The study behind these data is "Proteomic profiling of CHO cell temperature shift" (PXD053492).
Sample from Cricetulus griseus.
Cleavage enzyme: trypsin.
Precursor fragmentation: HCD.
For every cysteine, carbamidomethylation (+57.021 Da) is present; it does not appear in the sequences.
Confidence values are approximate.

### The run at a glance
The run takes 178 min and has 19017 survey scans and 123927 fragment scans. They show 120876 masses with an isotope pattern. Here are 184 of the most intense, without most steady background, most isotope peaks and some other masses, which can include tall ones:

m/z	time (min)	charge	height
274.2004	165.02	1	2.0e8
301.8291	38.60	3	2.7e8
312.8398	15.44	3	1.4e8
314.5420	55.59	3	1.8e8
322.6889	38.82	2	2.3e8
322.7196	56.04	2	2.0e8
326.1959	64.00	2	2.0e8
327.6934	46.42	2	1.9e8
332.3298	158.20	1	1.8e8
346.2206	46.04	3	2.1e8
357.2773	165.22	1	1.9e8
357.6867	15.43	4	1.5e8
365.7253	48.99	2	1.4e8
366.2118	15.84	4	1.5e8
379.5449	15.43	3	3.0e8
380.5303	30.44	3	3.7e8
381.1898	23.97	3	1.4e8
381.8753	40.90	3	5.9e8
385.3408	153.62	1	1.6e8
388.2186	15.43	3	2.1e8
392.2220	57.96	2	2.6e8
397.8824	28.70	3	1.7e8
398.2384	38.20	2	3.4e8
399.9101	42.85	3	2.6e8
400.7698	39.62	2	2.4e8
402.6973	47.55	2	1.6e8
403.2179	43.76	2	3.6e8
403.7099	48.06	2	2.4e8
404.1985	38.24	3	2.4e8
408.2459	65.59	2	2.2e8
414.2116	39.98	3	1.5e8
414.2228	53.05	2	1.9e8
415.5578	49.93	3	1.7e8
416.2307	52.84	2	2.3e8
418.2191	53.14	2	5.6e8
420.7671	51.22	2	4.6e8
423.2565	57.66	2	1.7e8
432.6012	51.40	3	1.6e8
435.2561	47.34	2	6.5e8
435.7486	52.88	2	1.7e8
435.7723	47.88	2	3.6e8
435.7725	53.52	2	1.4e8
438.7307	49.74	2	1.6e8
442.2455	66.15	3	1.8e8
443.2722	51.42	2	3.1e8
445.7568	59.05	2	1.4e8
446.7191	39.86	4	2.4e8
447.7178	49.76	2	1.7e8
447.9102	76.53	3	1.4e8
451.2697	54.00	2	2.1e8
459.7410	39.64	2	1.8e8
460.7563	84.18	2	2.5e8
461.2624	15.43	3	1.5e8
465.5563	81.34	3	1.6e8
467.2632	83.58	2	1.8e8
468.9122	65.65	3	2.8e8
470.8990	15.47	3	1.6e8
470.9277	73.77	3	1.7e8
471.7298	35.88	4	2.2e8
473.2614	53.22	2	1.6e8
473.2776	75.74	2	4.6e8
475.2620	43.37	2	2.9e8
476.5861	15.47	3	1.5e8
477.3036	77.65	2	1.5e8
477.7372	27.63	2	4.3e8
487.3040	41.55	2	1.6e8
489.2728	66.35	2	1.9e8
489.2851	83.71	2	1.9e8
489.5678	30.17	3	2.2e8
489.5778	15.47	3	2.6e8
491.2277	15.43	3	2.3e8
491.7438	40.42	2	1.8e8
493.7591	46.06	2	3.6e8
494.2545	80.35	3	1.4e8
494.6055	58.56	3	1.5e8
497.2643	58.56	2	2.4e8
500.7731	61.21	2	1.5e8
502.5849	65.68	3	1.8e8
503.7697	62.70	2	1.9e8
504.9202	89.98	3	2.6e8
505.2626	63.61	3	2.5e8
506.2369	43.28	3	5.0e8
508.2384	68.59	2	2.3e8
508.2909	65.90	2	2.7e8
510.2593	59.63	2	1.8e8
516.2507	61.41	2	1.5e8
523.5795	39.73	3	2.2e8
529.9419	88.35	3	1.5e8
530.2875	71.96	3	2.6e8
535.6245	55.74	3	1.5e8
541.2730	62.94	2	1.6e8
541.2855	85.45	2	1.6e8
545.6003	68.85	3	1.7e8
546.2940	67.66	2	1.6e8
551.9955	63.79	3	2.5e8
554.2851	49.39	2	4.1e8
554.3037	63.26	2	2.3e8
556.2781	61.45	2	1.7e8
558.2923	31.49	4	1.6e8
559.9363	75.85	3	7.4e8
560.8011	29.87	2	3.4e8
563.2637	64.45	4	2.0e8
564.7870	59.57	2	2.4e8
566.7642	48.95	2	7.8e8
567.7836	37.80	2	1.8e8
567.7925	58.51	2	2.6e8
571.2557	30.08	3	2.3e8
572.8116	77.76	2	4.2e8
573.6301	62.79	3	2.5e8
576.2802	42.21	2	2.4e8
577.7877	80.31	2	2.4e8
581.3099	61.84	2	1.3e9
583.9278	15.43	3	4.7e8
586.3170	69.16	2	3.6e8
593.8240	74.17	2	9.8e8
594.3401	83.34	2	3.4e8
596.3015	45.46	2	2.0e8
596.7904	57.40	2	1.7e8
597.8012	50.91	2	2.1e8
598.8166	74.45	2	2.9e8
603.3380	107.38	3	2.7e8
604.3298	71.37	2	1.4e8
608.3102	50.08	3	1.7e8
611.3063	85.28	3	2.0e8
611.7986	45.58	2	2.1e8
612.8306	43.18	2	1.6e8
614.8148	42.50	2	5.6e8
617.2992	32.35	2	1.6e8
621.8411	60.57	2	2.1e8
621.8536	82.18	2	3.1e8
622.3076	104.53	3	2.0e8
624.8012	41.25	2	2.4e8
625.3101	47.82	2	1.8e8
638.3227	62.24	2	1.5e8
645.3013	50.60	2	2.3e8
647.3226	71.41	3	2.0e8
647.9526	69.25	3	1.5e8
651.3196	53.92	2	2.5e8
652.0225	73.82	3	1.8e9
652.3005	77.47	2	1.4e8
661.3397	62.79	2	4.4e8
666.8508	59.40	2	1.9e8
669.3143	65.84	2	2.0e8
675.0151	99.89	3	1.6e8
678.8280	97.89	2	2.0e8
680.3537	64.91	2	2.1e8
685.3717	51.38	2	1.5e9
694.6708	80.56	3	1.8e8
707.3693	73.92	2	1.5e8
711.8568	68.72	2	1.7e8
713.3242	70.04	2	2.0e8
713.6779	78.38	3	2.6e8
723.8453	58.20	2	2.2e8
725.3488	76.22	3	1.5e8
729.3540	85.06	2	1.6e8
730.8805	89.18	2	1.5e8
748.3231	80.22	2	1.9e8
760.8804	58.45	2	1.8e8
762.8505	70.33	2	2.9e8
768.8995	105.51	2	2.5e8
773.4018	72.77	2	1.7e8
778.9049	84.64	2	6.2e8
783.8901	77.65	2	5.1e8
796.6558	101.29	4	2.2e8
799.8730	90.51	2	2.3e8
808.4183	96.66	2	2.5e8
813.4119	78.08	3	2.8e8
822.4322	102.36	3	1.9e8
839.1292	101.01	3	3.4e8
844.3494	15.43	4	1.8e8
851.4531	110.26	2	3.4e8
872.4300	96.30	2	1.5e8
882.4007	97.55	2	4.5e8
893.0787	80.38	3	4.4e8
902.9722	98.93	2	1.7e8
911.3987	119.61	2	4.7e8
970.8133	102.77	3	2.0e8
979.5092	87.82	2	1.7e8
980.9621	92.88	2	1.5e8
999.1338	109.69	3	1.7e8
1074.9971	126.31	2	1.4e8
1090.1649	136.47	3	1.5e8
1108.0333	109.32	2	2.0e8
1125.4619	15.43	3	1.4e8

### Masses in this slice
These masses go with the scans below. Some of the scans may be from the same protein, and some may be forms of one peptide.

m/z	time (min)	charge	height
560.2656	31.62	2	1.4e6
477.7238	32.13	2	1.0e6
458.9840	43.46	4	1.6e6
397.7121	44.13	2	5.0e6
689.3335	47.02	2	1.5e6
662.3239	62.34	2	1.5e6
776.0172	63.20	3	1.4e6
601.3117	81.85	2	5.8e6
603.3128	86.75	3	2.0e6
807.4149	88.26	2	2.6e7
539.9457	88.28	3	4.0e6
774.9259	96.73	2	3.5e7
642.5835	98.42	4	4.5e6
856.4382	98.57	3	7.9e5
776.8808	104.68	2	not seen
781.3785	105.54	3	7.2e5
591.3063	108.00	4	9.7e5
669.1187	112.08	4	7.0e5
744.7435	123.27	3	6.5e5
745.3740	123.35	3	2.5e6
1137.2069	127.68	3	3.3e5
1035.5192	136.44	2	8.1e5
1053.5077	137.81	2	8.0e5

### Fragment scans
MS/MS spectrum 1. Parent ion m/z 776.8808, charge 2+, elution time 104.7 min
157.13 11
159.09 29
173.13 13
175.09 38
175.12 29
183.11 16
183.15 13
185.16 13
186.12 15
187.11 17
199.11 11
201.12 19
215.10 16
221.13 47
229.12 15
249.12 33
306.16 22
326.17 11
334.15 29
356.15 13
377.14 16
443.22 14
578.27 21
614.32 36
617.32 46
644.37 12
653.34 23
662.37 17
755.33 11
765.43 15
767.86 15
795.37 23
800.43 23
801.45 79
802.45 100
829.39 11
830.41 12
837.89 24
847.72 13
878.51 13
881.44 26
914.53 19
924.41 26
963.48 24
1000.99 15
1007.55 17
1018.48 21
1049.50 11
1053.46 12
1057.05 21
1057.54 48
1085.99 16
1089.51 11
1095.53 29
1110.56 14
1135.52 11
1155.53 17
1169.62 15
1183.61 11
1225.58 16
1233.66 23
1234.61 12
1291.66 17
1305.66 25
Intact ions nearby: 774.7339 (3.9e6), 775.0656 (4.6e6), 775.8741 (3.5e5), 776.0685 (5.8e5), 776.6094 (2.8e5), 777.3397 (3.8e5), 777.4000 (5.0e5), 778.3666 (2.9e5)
Interpretation: DVLDFYSVPVQDR (confidence 99%)
Peak identities:
175.12,y1
187.11,a2
215.10,b2
443.22,b4
614.32,y5
800.43,y7
963.48,y8
1018.48,b9-H2O
1110.56,y9
1225.58,y10

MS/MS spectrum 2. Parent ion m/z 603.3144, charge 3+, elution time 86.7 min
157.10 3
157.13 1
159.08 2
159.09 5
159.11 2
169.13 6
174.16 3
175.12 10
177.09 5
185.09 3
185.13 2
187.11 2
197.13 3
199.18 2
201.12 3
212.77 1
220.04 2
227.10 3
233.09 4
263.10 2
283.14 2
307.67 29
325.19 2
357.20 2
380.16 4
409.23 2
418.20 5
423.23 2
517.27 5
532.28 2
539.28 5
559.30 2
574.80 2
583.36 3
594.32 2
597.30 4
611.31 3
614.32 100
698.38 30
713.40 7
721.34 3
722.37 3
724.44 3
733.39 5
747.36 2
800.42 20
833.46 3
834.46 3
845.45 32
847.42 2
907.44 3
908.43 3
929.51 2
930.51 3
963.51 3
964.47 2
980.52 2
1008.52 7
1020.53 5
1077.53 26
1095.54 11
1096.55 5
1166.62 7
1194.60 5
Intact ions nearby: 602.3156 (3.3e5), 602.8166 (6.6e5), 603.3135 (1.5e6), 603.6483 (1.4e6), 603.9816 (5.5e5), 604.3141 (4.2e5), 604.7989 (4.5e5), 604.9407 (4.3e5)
Against scan 1, this peptide measures about 255.17 Da heavier. Shared peaks include scan 1's y1, y5 and y7. Shifted by that mass: scan 1's b4 to 698.38 (b6 here).
Interpretation: VRDVLDFYSVPVQDR (confidence 99%)
Peak identities:
159.11,internal SV-CO
169.13,internal VP-CO
175.12,y1
187.11,internal SV
197.13,internal VP
263.10,internal DF
307.67,y5++
325.19,internal PVQ
357.20,y6++
418.20,y3
423.23,b7++
517.27,y4
539.28,b9-H2O++
583.36,b5
597.30,y5-NH3
614.32,y5
698.38,b6
713.40,y6
800.42,y7
845.45,b7
980.52,a8
1008.52,b8
1077.53,b9-H2O
1095.54,b9
1166.62,a10
1194.60,b10

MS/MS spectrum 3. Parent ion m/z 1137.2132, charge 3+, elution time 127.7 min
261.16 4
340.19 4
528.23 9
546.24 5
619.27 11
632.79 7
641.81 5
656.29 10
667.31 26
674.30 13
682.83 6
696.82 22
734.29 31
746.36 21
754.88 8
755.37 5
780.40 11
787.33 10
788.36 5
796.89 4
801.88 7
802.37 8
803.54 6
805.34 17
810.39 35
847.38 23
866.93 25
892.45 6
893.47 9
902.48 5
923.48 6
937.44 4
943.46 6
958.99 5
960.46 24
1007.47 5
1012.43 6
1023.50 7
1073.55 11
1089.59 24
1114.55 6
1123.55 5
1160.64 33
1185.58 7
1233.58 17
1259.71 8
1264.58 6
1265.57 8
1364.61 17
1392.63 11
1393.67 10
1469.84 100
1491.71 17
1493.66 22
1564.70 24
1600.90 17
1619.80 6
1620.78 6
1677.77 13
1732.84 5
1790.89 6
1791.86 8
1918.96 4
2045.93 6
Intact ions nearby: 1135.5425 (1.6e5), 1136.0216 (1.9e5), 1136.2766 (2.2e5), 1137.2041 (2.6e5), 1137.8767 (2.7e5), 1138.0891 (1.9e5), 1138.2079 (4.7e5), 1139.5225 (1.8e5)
Interpretation: PEINTSHLDEQQVQLLAEMCILIDENDNK (confidence 99%)
Peak identities:
261.16,y2
340.19,b3
619.27,y5
632.79,b11++
674.30,y11-NH3++
682.83,y11++
696.82,b12++
734.29,y6
746.36,b13++
801.88,b14-NH3++
810.39,b14++
847.38,y7
866.93,b15++
892.45,b8
923.48,b16++
958.99,b17++
960.46,y8
1007.47,b9
1023.50,b18++
1073.55,y9
1233.58,y10
1264.58,b11
1364.61,y11
1392.63,b12
1491.71,b13
1493.66,y12
1564.70,y13
1677.77,y14
1732.84,b15
1790.89,y15
1918.96,y16

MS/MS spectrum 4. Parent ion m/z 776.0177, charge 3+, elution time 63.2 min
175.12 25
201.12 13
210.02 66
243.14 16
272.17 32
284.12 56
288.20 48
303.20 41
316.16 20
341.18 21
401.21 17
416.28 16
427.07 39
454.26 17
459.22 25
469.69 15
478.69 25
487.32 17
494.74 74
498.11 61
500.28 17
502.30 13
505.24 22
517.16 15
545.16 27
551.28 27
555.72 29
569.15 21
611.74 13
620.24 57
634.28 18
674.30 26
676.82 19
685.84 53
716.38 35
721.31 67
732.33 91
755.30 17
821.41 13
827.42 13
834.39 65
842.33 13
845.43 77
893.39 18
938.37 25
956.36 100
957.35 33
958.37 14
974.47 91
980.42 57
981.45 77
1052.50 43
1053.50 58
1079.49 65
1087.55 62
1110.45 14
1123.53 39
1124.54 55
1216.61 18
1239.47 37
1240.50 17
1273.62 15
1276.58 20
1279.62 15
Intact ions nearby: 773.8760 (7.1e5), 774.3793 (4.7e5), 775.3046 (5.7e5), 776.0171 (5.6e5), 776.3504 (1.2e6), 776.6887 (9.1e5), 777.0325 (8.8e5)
Interpretation: CCSHPLSNPGELEENDAIGVK (confidence 99%)
Peak identities:
284.12,internal PGE
303.20,y3
416.28,y4
469.69,b8-H2O++
478.69,b8++
487.32,y5
517.16,a4
545.16,b4
555.72,b10++
611.74,b11-NH3++
620.24,b11++
685.84,y13++
716.38,y7
755.30,b6
827.42,y8-H2O
842.33,b7
845.43,y8
938.37,b8-H2O
956.36,b8
974.47,y9
1087.55,y10
1110.45,b10
1216.61,y11
1239.47,b11
1273.62,y12

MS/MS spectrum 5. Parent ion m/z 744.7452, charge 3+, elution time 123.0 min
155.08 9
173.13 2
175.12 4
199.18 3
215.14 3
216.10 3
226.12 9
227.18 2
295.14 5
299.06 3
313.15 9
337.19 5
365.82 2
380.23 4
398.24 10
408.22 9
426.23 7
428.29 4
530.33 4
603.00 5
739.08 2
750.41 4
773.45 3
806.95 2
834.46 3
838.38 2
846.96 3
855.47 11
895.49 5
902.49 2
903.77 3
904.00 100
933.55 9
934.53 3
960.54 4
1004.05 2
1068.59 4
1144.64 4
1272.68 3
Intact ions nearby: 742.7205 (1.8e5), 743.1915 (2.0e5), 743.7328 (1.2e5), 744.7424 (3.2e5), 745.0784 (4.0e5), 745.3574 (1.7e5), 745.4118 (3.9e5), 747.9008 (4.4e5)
Interpretation: PGASLPPLNLQELEKDLIER (confidence 99%)
Peak identities:
155.08,b2
175.12,y1
199.18,internal LI-CO
226.12,b3
227.18,internal LI
295.14,b4-H2O
313.15,b4
398.24,a5
408.22,b5-H2O
426.23,b5
530.33,y4
739.08,parent-NH3+++
750.41,y12++
773.45,y6
806.95,y13++
846.96,y14-NH3++
855.47,y14++
895.49,y15-NH3++
902.49,y7
904.00,y15++
960.54,b10
1004.05,y17++
1144.64,y9
1272.68,y10

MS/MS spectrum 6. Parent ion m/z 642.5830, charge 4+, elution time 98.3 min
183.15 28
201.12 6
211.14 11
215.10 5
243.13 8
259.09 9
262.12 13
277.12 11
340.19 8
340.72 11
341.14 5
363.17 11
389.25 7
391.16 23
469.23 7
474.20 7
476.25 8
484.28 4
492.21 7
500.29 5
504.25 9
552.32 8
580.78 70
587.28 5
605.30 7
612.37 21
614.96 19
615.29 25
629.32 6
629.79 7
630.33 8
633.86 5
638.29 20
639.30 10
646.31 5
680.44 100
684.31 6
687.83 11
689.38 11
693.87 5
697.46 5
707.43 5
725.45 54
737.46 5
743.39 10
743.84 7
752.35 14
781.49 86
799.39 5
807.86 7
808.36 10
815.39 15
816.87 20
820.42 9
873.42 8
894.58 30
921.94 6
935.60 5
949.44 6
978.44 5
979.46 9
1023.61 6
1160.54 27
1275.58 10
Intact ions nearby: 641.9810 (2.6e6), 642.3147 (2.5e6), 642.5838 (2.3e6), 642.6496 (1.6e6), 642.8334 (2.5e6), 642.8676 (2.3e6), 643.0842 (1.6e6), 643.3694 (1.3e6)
Interpretation: LKAELGIPLEEVDPNEMHYLTR (confidence 99%)
Peak identities:
340.19,internal PLE
341.14,internal PNE
389.25,y3
552.32,y4
580.78,y9++
612.37,b6
614.96,y15+++
615.29,y15+++ M+1
629.79,y10-NH3++
638.29,y10++
687.83,y11++
689.38,y5
697.46,a7
707.43,b7-H2O
725.45,b7
743.84,y12-NH3++
752.35,y12++
807.86,y13-H2O++
808.36,y13-NH3++
816.87,y13++
820.42,y6
873.42,y14++
921.94,y15++
935.60,b9
949.44,y7
1160.54,y9
1275.58,y10

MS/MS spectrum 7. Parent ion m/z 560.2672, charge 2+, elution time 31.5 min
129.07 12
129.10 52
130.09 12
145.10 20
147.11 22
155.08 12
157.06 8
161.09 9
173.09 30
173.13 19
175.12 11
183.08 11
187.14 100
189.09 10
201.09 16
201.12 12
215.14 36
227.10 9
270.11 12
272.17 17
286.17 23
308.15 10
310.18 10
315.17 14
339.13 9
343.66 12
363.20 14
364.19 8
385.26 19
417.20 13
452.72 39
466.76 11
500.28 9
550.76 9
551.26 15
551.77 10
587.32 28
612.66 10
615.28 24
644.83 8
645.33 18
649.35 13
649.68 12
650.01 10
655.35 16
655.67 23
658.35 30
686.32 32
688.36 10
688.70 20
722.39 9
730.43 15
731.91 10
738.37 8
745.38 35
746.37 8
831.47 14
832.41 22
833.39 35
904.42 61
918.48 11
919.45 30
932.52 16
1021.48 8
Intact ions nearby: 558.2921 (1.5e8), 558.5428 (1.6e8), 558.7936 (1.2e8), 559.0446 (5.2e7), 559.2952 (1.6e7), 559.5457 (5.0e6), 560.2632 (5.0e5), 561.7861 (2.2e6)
Interpretation: EASSSASDLPR (confidence 99%)
Peak identities:
173.09,a2
175.12,y1
183.08,b2-H2O
201.09,b2
270.11,b3-H2O
272.17,y2
364.19,y7-H2O++
385.26,y3
500.28,y4
551.26,parent-H2O++
587.32,y5
658.35,y6
745.38,y7
832.41,y8
919.45,y9

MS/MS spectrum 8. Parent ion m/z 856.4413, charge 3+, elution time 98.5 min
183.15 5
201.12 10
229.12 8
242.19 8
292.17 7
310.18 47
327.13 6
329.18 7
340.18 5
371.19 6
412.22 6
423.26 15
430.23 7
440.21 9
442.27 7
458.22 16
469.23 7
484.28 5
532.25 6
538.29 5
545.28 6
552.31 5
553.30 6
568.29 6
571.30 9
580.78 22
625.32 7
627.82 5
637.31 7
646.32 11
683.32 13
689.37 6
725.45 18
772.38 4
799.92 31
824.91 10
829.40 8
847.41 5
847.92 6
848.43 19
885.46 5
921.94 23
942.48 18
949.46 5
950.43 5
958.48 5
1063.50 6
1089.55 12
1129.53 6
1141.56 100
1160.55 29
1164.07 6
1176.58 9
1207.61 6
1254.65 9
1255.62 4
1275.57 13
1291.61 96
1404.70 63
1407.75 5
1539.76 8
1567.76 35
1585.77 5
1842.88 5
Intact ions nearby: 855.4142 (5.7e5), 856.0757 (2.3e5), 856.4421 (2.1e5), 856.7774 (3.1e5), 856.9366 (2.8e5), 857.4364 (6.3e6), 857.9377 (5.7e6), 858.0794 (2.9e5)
Same neutral mass as scan 6, in a different charge state and at about the same time. Recurring here: scan 6's b7, y4, y5, y7, y9, y9++, y10 and y15++.
Interpretation: LKAELGIPLEEVDPNEMHYLTR (confidence 90%)
Peak identities:
242.19,b2
442.27,b4
532.25,y8++
552.31,y4
580.78,y9++
689.37,y5
725.45,b7
921.94,y15++
949.46,y7
1063.50,y8
1160.55,y9
1275.57,y10
1407.75,b13
1842.88,y15
Probable second peptide in the scan: DIISRDELFSDIYK, 2+, precursor 857.44. Ions: b2 229.12, y2 310.18, y3 423.26, y4 538.29, y5 625.32, y6 772.38, b8 942.48, b10 1176.58, b11 1291.61, b12 1404.70, b13 1567.76

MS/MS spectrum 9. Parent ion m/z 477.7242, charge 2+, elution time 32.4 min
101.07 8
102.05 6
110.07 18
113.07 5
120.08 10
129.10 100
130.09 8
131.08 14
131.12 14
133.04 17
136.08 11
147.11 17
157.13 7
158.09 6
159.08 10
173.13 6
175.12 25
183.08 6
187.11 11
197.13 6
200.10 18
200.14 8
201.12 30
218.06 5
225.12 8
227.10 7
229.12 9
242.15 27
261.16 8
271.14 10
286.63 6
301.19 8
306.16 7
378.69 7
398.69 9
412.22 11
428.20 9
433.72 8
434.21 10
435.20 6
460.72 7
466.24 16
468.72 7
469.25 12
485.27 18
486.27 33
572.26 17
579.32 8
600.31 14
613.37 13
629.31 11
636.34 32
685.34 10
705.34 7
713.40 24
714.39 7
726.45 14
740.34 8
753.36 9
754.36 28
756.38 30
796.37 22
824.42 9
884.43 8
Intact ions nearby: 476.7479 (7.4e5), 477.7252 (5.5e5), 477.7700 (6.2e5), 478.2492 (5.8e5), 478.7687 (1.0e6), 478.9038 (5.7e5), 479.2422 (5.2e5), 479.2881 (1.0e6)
Interpretation: GTCGIQYR (confidence 99%)
Peak identities:
101.07,imm Q
131.08,a2
133.04,imm C(cam)
136.08,imm Y
158.09,y1-NH3
159.08,b2
175.12,y1
398.69,y6++
466.24,y3
468.72,parent-H2O++
579.32,y4
636.34,y5
796.37,y6

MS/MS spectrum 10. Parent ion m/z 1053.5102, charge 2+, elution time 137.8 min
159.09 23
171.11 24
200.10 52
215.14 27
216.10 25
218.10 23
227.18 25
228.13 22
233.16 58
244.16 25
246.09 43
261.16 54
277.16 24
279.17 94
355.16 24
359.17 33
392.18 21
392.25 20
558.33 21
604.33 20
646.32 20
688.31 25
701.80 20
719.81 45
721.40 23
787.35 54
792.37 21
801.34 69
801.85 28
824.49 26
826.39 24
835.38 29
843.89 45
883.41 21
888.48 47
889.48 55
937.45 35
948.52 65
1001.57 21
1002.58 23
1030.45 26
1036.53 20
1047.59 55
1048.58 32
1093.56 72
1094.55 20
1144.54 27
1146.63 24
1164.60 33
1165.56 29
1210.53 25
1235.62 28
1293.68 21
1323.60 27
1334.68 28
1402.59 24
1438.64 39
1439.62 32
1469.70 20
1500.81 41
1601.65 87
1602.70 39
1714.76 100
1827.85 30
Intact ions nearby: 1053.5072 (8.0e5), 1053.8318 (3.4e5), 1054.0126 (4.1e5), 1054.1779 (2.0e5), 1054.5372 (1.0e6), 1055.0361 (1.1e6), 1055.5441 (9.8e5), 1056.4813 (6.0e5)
Interpretation: AQSDGIWGEHEIDYILFL (confidence 90%)
Peak identities:
159.09,imm W
200.10,b2
261.16,y2-H2O
279.17,y2
392.18,internal IDY
392.25,y3
646.32,y10++
719.81,b13++
801.34,b14++
1210.53,b11
1323.60,b12
1438.64,b13
1714.76,b15
1827.85,b16

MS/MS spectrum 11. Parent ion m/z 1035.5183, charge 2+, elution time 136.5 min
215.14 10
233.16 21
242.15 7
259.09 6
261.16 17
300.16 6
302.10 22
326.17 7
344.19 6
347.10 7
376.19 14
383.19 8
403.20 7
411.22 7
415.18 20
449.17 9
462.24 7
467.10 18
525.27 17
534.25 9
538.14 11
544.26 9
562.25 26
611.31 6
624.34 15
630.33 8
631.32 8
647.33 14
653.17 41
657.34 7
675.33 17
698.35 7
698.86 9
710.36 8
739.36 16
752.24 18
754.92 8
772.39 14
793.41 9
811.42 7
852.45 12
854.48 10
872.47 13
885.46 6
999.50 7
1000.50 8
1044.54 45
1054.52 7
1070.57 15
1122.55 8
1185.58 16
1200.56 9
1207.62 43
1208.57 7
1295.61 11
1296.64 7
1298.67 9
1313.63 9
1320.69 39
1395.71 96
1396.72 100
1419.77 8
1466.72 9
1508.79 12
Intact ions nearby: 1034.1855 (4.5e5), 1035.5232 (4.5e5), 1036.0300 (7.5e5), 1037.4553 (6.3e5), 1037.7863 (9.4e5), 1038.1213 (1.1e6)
Interpretation: FLDGELPLDAFIDVYQSK (confidence 99%)
Peak identities:
233.16,a2
261.16,b2
300.16,internal GEL
302.10,internal DGE
326.17,internal PLD
344.19,y3-H2O
376.19,b3
415.18,internal LDGE
525.27,y4
534.25,a5
562.25,b5
624.34,y5
657.34,b6-H2O
675.33,b6
739.36,y6
772.39,b7
852.45,y7
885.46,b8
999.50,y8
1000.50,b9
1070.57,y9
1185.58,y10
1298.67,y11
1395.71,y12
1396.72,y12 M+1
1508.79,y13

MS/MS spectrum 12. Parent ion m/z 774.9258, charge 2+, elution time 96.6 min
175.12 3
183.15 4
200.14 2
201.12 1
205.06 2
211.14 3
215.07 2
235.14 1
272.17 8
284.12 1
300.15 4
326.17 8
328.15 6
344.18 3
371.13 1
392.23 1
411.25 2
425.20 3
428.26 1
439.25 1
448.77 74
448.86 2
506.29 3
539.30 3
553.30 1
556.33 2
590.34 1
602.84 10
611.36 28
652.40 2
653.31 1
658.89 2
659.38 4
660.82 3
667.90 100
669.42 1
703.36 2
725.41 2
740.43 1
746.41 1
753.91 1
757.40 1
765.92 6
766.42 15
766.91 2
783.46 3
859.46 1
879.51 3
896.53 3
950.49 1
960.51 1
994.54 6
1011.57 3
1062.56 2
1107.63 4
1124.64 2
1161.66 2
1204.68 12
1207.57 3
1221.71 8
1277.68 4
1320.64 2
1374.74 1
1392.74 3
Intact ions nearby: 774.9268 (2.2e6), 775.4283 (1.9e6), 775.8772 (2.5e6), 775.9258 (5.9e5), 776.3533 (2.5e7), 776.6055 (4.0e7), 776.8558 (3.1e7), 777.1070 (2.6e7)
Interpretation: [+42.0106]-GDLPLDINIQRPR (confidence 99%)
Peak identities:
175.12,y1
183.15,internal LP-CO
211.14,internal LP
215.07,b2
272.17,y2
300.15,a3
326.17,internal DLP
328.15,b3
392.23,y6++
411.25,y3-NH3
425.20,b4
439.25,internal DLPL
448.77,y7++
506.29,y8++
539.30,y4-NH3
553.30,internal PLDIN
556.33,y4
602.84,y10-NH3++
611.36,y10++
653.31,b6
658.89,y11-H2O++
659.38,y11-NH3++
667.90,y11++
669.42,y5
725.41,y12++
765.92,parent-H2O++
766.42,parent-NH3++
783.46,y6
879.51,y7-NH3
896.53,y7
994.54,y8-NH3
1011.57,y8
1107.63,y9-NH3
1124.64,y9
1204.68,y10-NH3
1221.71,y10
1277.68,b11
1374.74,b12

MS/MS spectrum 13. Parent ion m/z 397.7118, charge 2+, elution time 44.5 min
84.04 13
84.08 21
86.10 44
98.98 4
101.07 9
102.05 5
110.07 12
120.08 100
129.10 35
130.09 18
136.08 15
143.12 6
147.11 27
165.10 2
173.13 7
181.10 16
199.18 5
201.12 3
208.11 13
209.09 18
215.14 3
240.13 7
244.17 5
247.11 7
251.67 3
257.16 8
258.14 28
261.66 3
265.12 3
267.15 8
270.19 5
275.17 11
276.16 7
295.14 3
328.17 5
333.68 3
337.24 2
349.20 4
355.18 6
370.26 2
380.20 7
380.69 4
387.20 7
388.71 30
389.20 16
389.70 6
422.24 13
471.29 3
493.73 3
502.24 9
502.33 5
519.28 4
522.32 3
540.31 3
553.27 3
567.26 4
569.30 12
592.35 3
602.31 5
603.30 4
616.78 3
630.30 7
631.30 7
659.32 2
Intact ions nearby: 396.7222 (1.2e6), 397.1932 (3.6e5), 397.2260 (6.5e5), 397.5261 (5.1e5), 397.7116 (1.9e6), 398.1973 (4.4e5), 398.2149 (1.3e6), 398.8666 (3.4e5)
Interpretation: unidentified

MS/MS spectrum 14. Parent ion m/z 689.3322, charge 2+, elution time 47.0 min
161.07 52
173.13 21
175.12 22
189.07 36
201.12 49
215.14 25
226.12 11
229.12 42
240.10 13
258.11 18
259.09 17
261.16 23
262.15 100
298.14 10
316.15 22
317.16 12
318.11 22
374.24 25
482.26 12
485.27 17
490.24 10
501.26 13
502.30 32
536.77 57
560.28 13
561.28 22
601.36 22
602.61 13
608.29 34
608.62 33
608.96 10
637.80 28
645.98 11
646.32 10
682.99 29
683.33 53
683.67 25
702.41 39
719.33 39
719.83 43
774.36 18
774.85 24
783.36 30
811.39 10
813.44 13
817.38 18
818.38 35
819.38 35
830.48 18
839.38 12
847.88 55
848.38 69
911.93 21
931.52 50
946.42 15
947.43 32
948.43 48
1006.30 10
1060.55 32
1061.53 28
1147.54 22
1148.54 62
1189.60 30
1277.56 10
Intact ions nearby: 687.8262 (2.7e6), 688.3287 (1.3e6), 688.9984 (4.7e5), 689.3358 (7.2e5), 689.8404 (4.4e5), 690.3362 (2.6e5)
Interpretation: GMEETQTVQLNK (confidence 99%)
Peak identities:
161.07,a2
189.07,b2
261.16,y2
318.11,b3
374.24,y3
485.27,y4-NH3
502.30,y4
601.36,y5
702.41,y6
813.44,y7-NH3
830.48,y7
931.52,y8
1189.60,y10

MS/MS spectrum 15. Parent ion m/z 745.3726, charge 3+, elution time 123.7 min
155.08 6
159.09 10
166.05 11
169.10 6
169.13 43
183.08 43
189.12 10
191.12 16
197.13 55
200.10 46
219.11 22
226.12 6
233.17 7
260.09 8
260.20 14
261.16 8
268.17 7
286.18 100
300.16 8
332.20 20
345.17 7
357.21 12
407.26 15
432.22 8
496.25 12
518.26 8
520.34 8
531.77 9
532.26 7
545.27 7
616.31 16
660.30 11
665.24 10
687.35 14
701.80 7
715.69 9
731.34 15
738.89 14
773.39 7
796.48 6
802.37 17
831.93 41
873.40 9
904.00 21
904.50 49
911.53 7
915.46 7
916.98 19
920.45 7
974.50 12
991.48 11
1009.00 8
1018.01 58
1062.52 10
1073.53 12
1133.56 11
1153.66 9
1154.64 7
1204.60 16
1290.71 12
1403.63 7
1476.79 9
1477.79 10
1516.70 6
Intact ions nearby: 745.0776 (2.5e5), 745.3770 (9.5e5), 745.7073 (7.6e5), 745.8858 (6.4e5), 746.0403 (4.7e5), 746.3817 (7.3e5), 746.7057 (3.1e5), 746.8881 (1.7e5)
Compared with scan 10, the neutral mass is about 128.09 Da heavier. The peaks in common include scan 10's b2. Moved by the same mass: scan 10's y2 to 407.26 (y3 here), y3 to 520.34 (y4 here).
Interpretation: AQSDGIWGEHEIDYILFLK (confidence 99%)
Peak identities:
159.09,imm W
183.08,b2-NH3
200.10,b2
260.09,internal SDG
260.20,y2
407.26,y3
520.34,y4
738.89,y12++
831.93,y13++
911.53,y7
916.98,y15++
974.50,y16++
1009.00,y17-H2O++
1018.01,y17++
1073.53,y18-NH3++
1153.66,y9
1290.71,y10

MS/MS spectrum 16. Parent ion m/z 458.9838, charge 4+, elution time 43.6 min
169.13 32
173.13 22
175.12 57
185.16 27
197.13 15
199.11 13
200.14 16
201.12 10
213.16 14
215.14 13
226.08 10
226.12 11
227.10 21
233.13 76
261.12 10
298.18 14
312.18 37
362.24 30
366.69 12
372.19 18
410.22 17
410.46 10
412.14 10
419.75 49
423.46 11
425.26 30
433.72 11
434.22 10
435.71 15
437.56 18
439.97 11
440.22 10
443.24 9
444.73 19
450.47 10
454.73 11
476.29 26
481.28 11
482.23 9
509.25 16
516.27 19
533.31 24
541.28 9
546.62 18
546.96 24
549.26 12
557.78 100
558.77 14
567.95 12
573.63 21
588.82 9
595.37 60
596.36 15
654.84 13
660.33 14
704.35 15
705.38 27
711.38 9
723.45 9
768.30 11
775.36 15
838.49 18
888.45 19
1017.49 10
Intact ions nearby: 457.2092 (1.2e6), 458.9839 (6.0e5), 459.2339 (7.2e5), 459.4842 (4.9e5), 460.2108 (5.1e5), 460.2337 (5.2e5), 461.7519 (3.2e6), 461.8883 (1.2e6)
Interpretation: NCHLNENIDKGLLHR (confidence 99%)
Peak identities:
175.12,y1
298.18,y5++
312.18,y2
362.24,y6++
412.14,b3
419.75,y7++
425.26,y3
454.73,parent-NH3++++
476.29,y8++
533.31,y9++
573.63,y14+++
588.82,y10-H2O++
595.37,y5
654.84,y11++
723.45,y6
768.30,b6
838.49,y7

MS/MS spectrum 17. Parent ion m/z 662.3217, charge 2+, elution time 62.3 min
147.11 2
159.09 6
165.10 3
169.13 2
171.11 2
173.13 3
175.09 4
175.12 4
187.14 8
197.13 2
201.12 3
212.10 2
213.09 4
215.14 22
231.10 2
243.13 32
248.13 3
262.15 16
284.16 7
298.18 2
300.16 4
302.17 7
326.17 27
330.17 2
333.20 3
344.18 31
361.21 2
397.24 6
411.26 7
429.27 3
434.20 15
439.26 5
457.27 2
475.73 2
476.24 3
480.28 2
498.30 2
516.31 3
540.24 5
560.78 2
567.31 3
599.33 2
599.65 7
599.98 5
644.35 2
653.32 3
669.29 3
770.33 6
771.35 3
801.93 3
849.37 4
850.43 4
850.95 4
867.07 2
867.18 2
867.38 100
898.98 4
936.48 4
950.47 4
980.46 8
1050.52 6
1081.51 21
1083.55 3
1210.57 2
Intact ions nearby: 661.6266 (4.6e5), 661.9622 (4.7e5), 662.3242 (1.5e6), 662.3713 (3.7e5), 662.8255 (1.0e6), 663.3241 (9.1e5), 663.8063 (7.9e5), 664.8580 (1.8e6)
Interpretation: LETLPTEYDSR (confidence 99%)
Peak identities:
175.12,y1
213.09,internal ET-H2O
215.14,a2
231.10,internal ET
243.13,b2
262.15,y2
326.17,b3-H2O
344.18,b3
429.27,a4
434.20,y7++
439.26,b4-H2O
457.27,b4
540.24,y4
653.32,parent-H2O++
669.29,y5
770.33,y6
849.37,y7-H2O
867.38,y7
980.46,y8
1081.51,y9
1210.57,y10

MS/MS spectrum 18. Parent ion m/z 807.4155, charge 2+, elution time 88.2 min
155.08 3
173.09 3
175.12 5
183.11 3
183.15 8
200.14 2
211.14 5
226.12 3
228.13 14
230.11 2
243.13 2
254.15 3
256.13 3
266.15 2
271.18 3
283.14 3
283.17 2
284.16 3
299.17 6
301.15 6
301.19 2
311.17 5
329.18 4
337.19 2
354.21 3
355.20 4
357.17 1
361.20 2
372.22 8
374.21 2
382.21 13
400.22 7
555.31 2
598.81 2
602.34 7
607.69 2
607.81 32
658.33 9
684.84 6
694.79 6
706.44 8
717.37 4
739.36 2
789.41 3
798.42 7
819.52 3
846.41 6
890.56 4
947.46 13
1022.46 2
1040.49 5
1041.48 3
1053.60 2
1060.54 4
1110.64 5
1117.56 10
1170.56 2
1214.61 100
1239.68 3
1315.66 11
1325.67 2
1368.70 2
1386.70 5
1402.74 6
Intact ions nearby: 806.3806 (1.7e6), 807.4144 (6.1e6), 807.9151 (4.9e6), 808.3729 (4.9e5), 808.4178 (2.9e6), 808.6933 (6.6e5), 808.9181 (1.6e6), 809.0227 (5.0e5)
Interpretation: AGVATPGLTEDQLWR (confidence 99%)
Peak identities:
155.08,internal PG
173.09,internal AT
175.12,y1
200.14,a3
228.13,b3
256.13,internal TPG
271.18,a4
299.17,b4
329.18,internal GVAT
357.17,internal DQL
361.20,y2
372.22,a5
382.21,b5-H2O
400.22,b5
598.81,y10-H2O++
602.34,y4
607.81,y10++
658.33,y11++
684.84,y12-H2O++
717.37,y5
798.42,parent-H2O++
846.41,y6
947.46,y7
1060.54,y8
1117.56,y9
1214.61,y10
1315.66,y11
1368.70,y12-H2O
1386.70,y12

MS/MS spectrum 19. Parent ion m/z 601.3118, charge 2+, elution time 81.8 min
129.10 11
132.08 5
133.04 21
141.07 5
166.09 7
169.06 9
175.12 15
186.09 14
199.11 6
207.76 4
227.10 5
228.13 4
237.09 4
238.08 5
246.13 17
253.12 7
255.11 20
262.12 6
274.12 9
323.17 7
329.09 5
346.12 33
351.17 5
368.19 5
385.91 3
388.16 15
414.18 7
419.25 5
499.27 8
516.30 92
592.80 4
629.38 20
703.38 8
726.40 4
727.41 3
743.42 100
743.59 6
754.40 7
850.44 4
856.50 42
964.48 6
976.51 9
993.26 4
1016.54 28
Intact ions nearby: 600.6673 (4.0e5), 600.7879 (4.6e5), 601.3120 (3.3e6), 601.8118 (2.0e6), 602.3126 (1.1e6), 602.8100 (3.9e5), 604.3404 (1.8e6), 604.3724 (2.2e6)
Interpretation: ANCINIPLMR (confidence 99%)
Peak identities:
133.04,imm C(cam)
169.06,b2-NH3
175.12,y1
186.09,b2
228.13,internal IN
246.13,internal CI-CO
274.12,internal CI
329.09,b3-NH3
346.12,b3
388.16,internal NCI
419.25,y3
499.27,y4-NH3
516.30,y4
592.80,parent-NH3++
629.38,y5
726.40,y6-NH3
743.42,y6
856.50,y7
1016.54,y8

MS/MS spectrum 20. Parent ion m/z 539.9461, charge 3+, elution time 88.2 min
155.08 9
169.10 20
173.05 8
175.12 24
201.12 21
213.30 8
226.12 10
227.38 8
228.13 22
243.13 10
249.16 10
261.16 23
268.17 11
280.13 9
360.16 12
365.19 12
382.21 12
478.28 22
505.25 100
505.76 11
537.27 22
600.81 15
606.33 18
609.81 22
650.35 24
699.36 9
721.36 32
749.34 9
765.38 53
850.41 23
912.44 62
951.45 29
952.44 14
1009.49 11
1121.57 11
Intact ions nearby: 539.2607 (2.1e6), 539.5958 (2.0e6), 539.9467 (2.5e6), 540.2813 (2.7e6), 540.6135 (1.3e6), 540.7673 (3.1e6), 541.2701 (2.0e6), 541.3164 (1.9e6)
Compared with scan 18, the neutral mass is about 4.00 Da heavier. Recurring here: scan 18's b3 and y1. Shifted by that mass: scan 18's y2 to 365.19, y4 to 606.33, y5 to 721.36, y6 to 850.41, y7 to 951.45.
Interpretation: AGVATPGLTEDQLW[+3.9949]R (confidence 90%)
Peak identities:
155.08,internal PG
175.12,y1
228.13,b3
268.17,internal PGL
365.19,y2
382.21,b5-H2O
478.28,y3
600.81,y10-H2O++
606.33,y4
609.81,y10++
721.36,y5
765.38,y14-NH3++
850.41,y6
951.45,y7
1121.57,y9

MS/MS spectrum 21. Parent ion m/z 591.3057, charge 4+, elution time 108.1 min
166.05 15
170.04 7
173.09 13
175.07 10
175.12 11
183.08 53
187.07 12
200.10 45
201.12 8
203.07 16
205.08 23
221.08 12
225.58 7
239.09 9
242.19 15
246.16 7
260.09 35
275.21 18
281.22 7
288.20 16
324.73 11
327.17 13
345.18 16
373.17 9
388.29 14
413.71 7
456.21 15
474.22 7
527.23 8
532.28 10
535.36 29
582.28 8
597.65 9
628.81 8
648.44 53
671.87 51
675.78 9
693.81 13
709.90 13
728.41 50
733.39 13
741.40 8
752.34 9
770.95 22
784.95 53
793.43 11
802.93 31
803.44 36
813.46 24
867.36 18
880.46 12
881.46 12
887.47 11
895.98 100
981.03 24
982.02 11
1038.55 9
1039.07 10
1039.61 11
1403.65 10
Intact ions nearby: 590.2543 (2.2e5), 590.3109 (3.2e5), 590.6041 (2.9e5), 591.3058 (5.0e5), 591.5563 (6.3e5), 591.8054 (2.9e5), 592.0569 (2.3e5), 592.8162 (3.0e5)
Compared with scan 15, this peptide measures about 128.10 Da heavier. Shared peaks include scan 15's b2. Shifted by that mass, divided by the ion's charge: that scan's y2 to 388.29 (y3 here), y3 to 535.36 (y4 here), y4 to 648.44 (y5 here), y12++ to 802.93 (y13++ here), y13++ to 895.98 (y14++ here).
Interpretation: AQSDGIWGEHEIDYILFLKK (confidence 99%)
Peak identities:
183.08,b2-NH3
200.10,b2
260.09,internal SDG
275.21,y2
324.73,y5++
373.17,internal SDGI
388.29,y3
535.36,y4
597.65,y14+++
648.44,y5
709.90,y11++
802.93,y13++
803.44,y13++ M+1
887.47,y14-NH3++
895.98,y14++
981.03,y16++
1038.55,y17++

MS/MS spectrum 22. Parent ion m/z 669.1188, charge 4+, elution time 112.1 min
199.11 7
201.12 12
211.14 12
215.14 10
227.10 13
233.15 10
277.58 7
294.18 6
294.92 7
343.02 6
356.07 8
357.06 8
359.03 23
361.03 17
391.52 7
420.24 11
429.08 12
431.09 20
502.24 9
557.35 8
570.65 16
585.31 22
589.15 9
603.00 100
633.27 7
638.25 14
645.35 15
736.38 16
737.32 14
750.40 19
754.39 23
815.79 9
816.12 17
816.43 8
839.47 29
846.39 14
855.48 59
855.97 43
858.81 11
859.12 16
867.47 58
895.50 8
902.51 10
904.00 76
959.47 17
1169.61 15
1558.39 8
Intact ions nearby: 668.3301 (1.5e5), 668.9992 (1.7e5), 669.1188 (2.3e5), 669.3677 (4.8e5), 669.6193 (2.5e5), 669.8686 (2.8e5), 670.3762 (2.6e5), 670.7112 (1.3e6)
Relative to scan 5, this peptide measures about 441.23 Da heavier. Recurring here: scan 5's y7, y12++, y14++ and y15++. Moved by the same mass: scan 5's b4 to 754.39 (b8 here), b5 to 867.47 (b9 here).
Interpretation: VEGRPGASLPPLNLQELEKDLIER (confidence 90%)
Peak identities:
201.12,a2
211.14,internal LP
570.65,y14+++
603.00,y15+++
645.35,y5
736.38,b8-H2O
750.40,y12++
754.39,b8
815.79,y22+++
816.12,y22+++ M+1
855.48,y14++
858.81,y23+++
867.47,b9
895.50,y15-NH3++
902.51,y7
904.00,y15++

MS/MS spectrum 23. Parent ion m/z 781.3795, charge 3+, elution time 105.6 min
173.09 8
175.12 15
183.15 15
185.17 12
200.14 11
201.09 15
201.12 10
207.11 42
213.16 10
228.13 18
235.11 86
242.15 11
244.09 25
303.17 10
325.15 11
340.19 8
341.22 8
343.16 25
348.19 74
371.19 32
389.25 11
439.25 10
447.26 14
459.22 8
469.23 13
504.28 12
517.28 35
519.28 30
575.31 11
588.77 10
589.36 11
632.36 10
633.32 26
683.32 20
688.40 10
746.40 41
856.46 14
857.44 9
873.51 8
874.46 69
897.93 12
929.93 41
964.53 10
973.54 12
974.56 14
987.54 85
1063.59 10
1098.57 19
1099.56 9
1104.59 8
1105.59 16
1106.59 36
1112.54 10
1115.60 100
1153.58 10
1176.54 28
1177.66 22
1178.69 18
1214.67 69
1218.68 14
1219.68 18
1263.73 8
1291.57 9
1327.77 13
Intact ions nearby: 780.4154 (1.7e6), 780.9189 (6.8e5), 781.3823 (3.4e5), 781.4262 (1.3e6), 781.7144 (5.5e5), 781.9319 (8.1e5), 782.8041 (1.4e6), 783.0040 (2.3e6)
Interpretation: AELGIPLEEVDPNEM[+15.9949]HYLTR (confidence 90%)
Peak identities:
173.09,a2
175.12,y1
201.09,b2
371.19,b4
389.25,y3
588.77,y9++
897.93,y15-CH4SO++
929.93,y15++
1112.54,y9-CH4SO
1176.54,y9
1291.57,y10
Probable second peptide in the scan: AYIVQLQIEDLTR, 2+, precursor 781.43. Ions: b2 235.11, b3 348.19, b4 447.26, y4 504.28, b5 575.31, y5 633.32, b6 688.40, y6 746.40, y7 874.46, y8 987.54, y9 1115.60, y10 1214.67

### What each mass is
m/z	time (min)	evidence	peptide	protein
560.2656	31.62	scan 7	EASSSASDLPR	2-aminoethanethiol dioxygenase (A0A8C2LD26)
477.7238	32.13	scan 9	GTCGIQYR	Polr2b
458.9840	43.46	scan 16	NCHLNENIDKGLLHR	Idi1
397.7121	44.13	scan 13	unknown	-
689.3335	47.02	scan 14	GMEETQTVQLNK	Vps37b
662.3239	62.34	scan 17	LETLPTEYDSR	Psmc3
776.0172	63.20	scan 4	CCSHPLSNPGELEENDAIGVK	Idi1
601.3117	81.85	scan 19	ANCINIPLMR	Sfxn3
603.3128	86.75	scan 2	VRDVLDFYSVPVQDR	Mrpl50
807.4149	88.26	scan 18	AGVATPGLTEDQLWR	Sfxn3
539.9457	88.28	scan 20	AGVATPGLTEDQLW[+3.9949]R	Sfxn3
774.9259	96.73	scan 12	[+42.0106]-GDLPLDINIQRPR	Sfxn3
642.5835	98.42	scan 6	LKAELGIPLEEVDPNEMHYLTR	Idi1
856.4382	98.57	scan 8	LKAELGIPLEEVDPNEMHYLTR	Idi1
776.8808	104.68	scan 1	DVLDFYSVPVQDR	Mrpl50
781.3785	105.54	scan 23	AELGIPLEEVDPNEM[+15.9949]HYLTR	Idi1
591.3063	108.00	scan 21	AQSDGIWGEHEIDYILFLKK	Idi1
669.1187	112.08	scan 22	VEGRPGASLPPLNLQELEKDLIER	Pyruvate carboxylase (A0A8C2LM04)
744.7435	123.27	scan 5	PGASLPPLNLQELEKDLIER	Pyruvate carboxylase (A0A8C2LM04)
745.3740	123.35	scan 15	AQSDGIWGEHEIDYILFLK	Idi1
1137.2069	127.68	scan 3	PEINTSHLDEQQVQLLAEMCILIDENDNK	Idi1
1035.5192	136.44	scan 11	FLDGELPLDAFIDVYQSK	Vps37b
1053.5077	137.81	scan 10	AQSDGIWGEHEIDYILFL	Idi1

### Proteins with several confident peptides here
- Scans 1 and 2: 2 peptides of Large ribosomal subunit protein mL50 (Mrpl50, A0A3L7I2Z5). These scans cover residues 124-138 of its 159 residues.
- Scans 3, 4, 6, 8, 10, 15, 16, 21 and 23: 8 peptides of Isopentenyl-diphosphate Delta-isomerase 1 (Idi1, G3GR90). These scans cover residues 60-88, 96-110, 143-163, 170-191 and 196-215 of its 285 residues.
- Scans 5 and 22: 2 peptides of Pyruvate carboxylase (Pc, A0A8C2LM04). These scans cover residues 975-998 of its 1179 residues.
- Scans 11 and 14: 2 peptides of Vacuolar protein sorting 37B (Vps37b, A0A8C2LRA7). These scans cover residues 34-45 and 128-145 of its 285 residues.
- Scans 12, 18, 19 and 20: 3 peptides of Sidoreflexin (Sfxn3, G3IDB0). These scans cover residues 2-14, 55-69 and 187-196 of its 321 residues.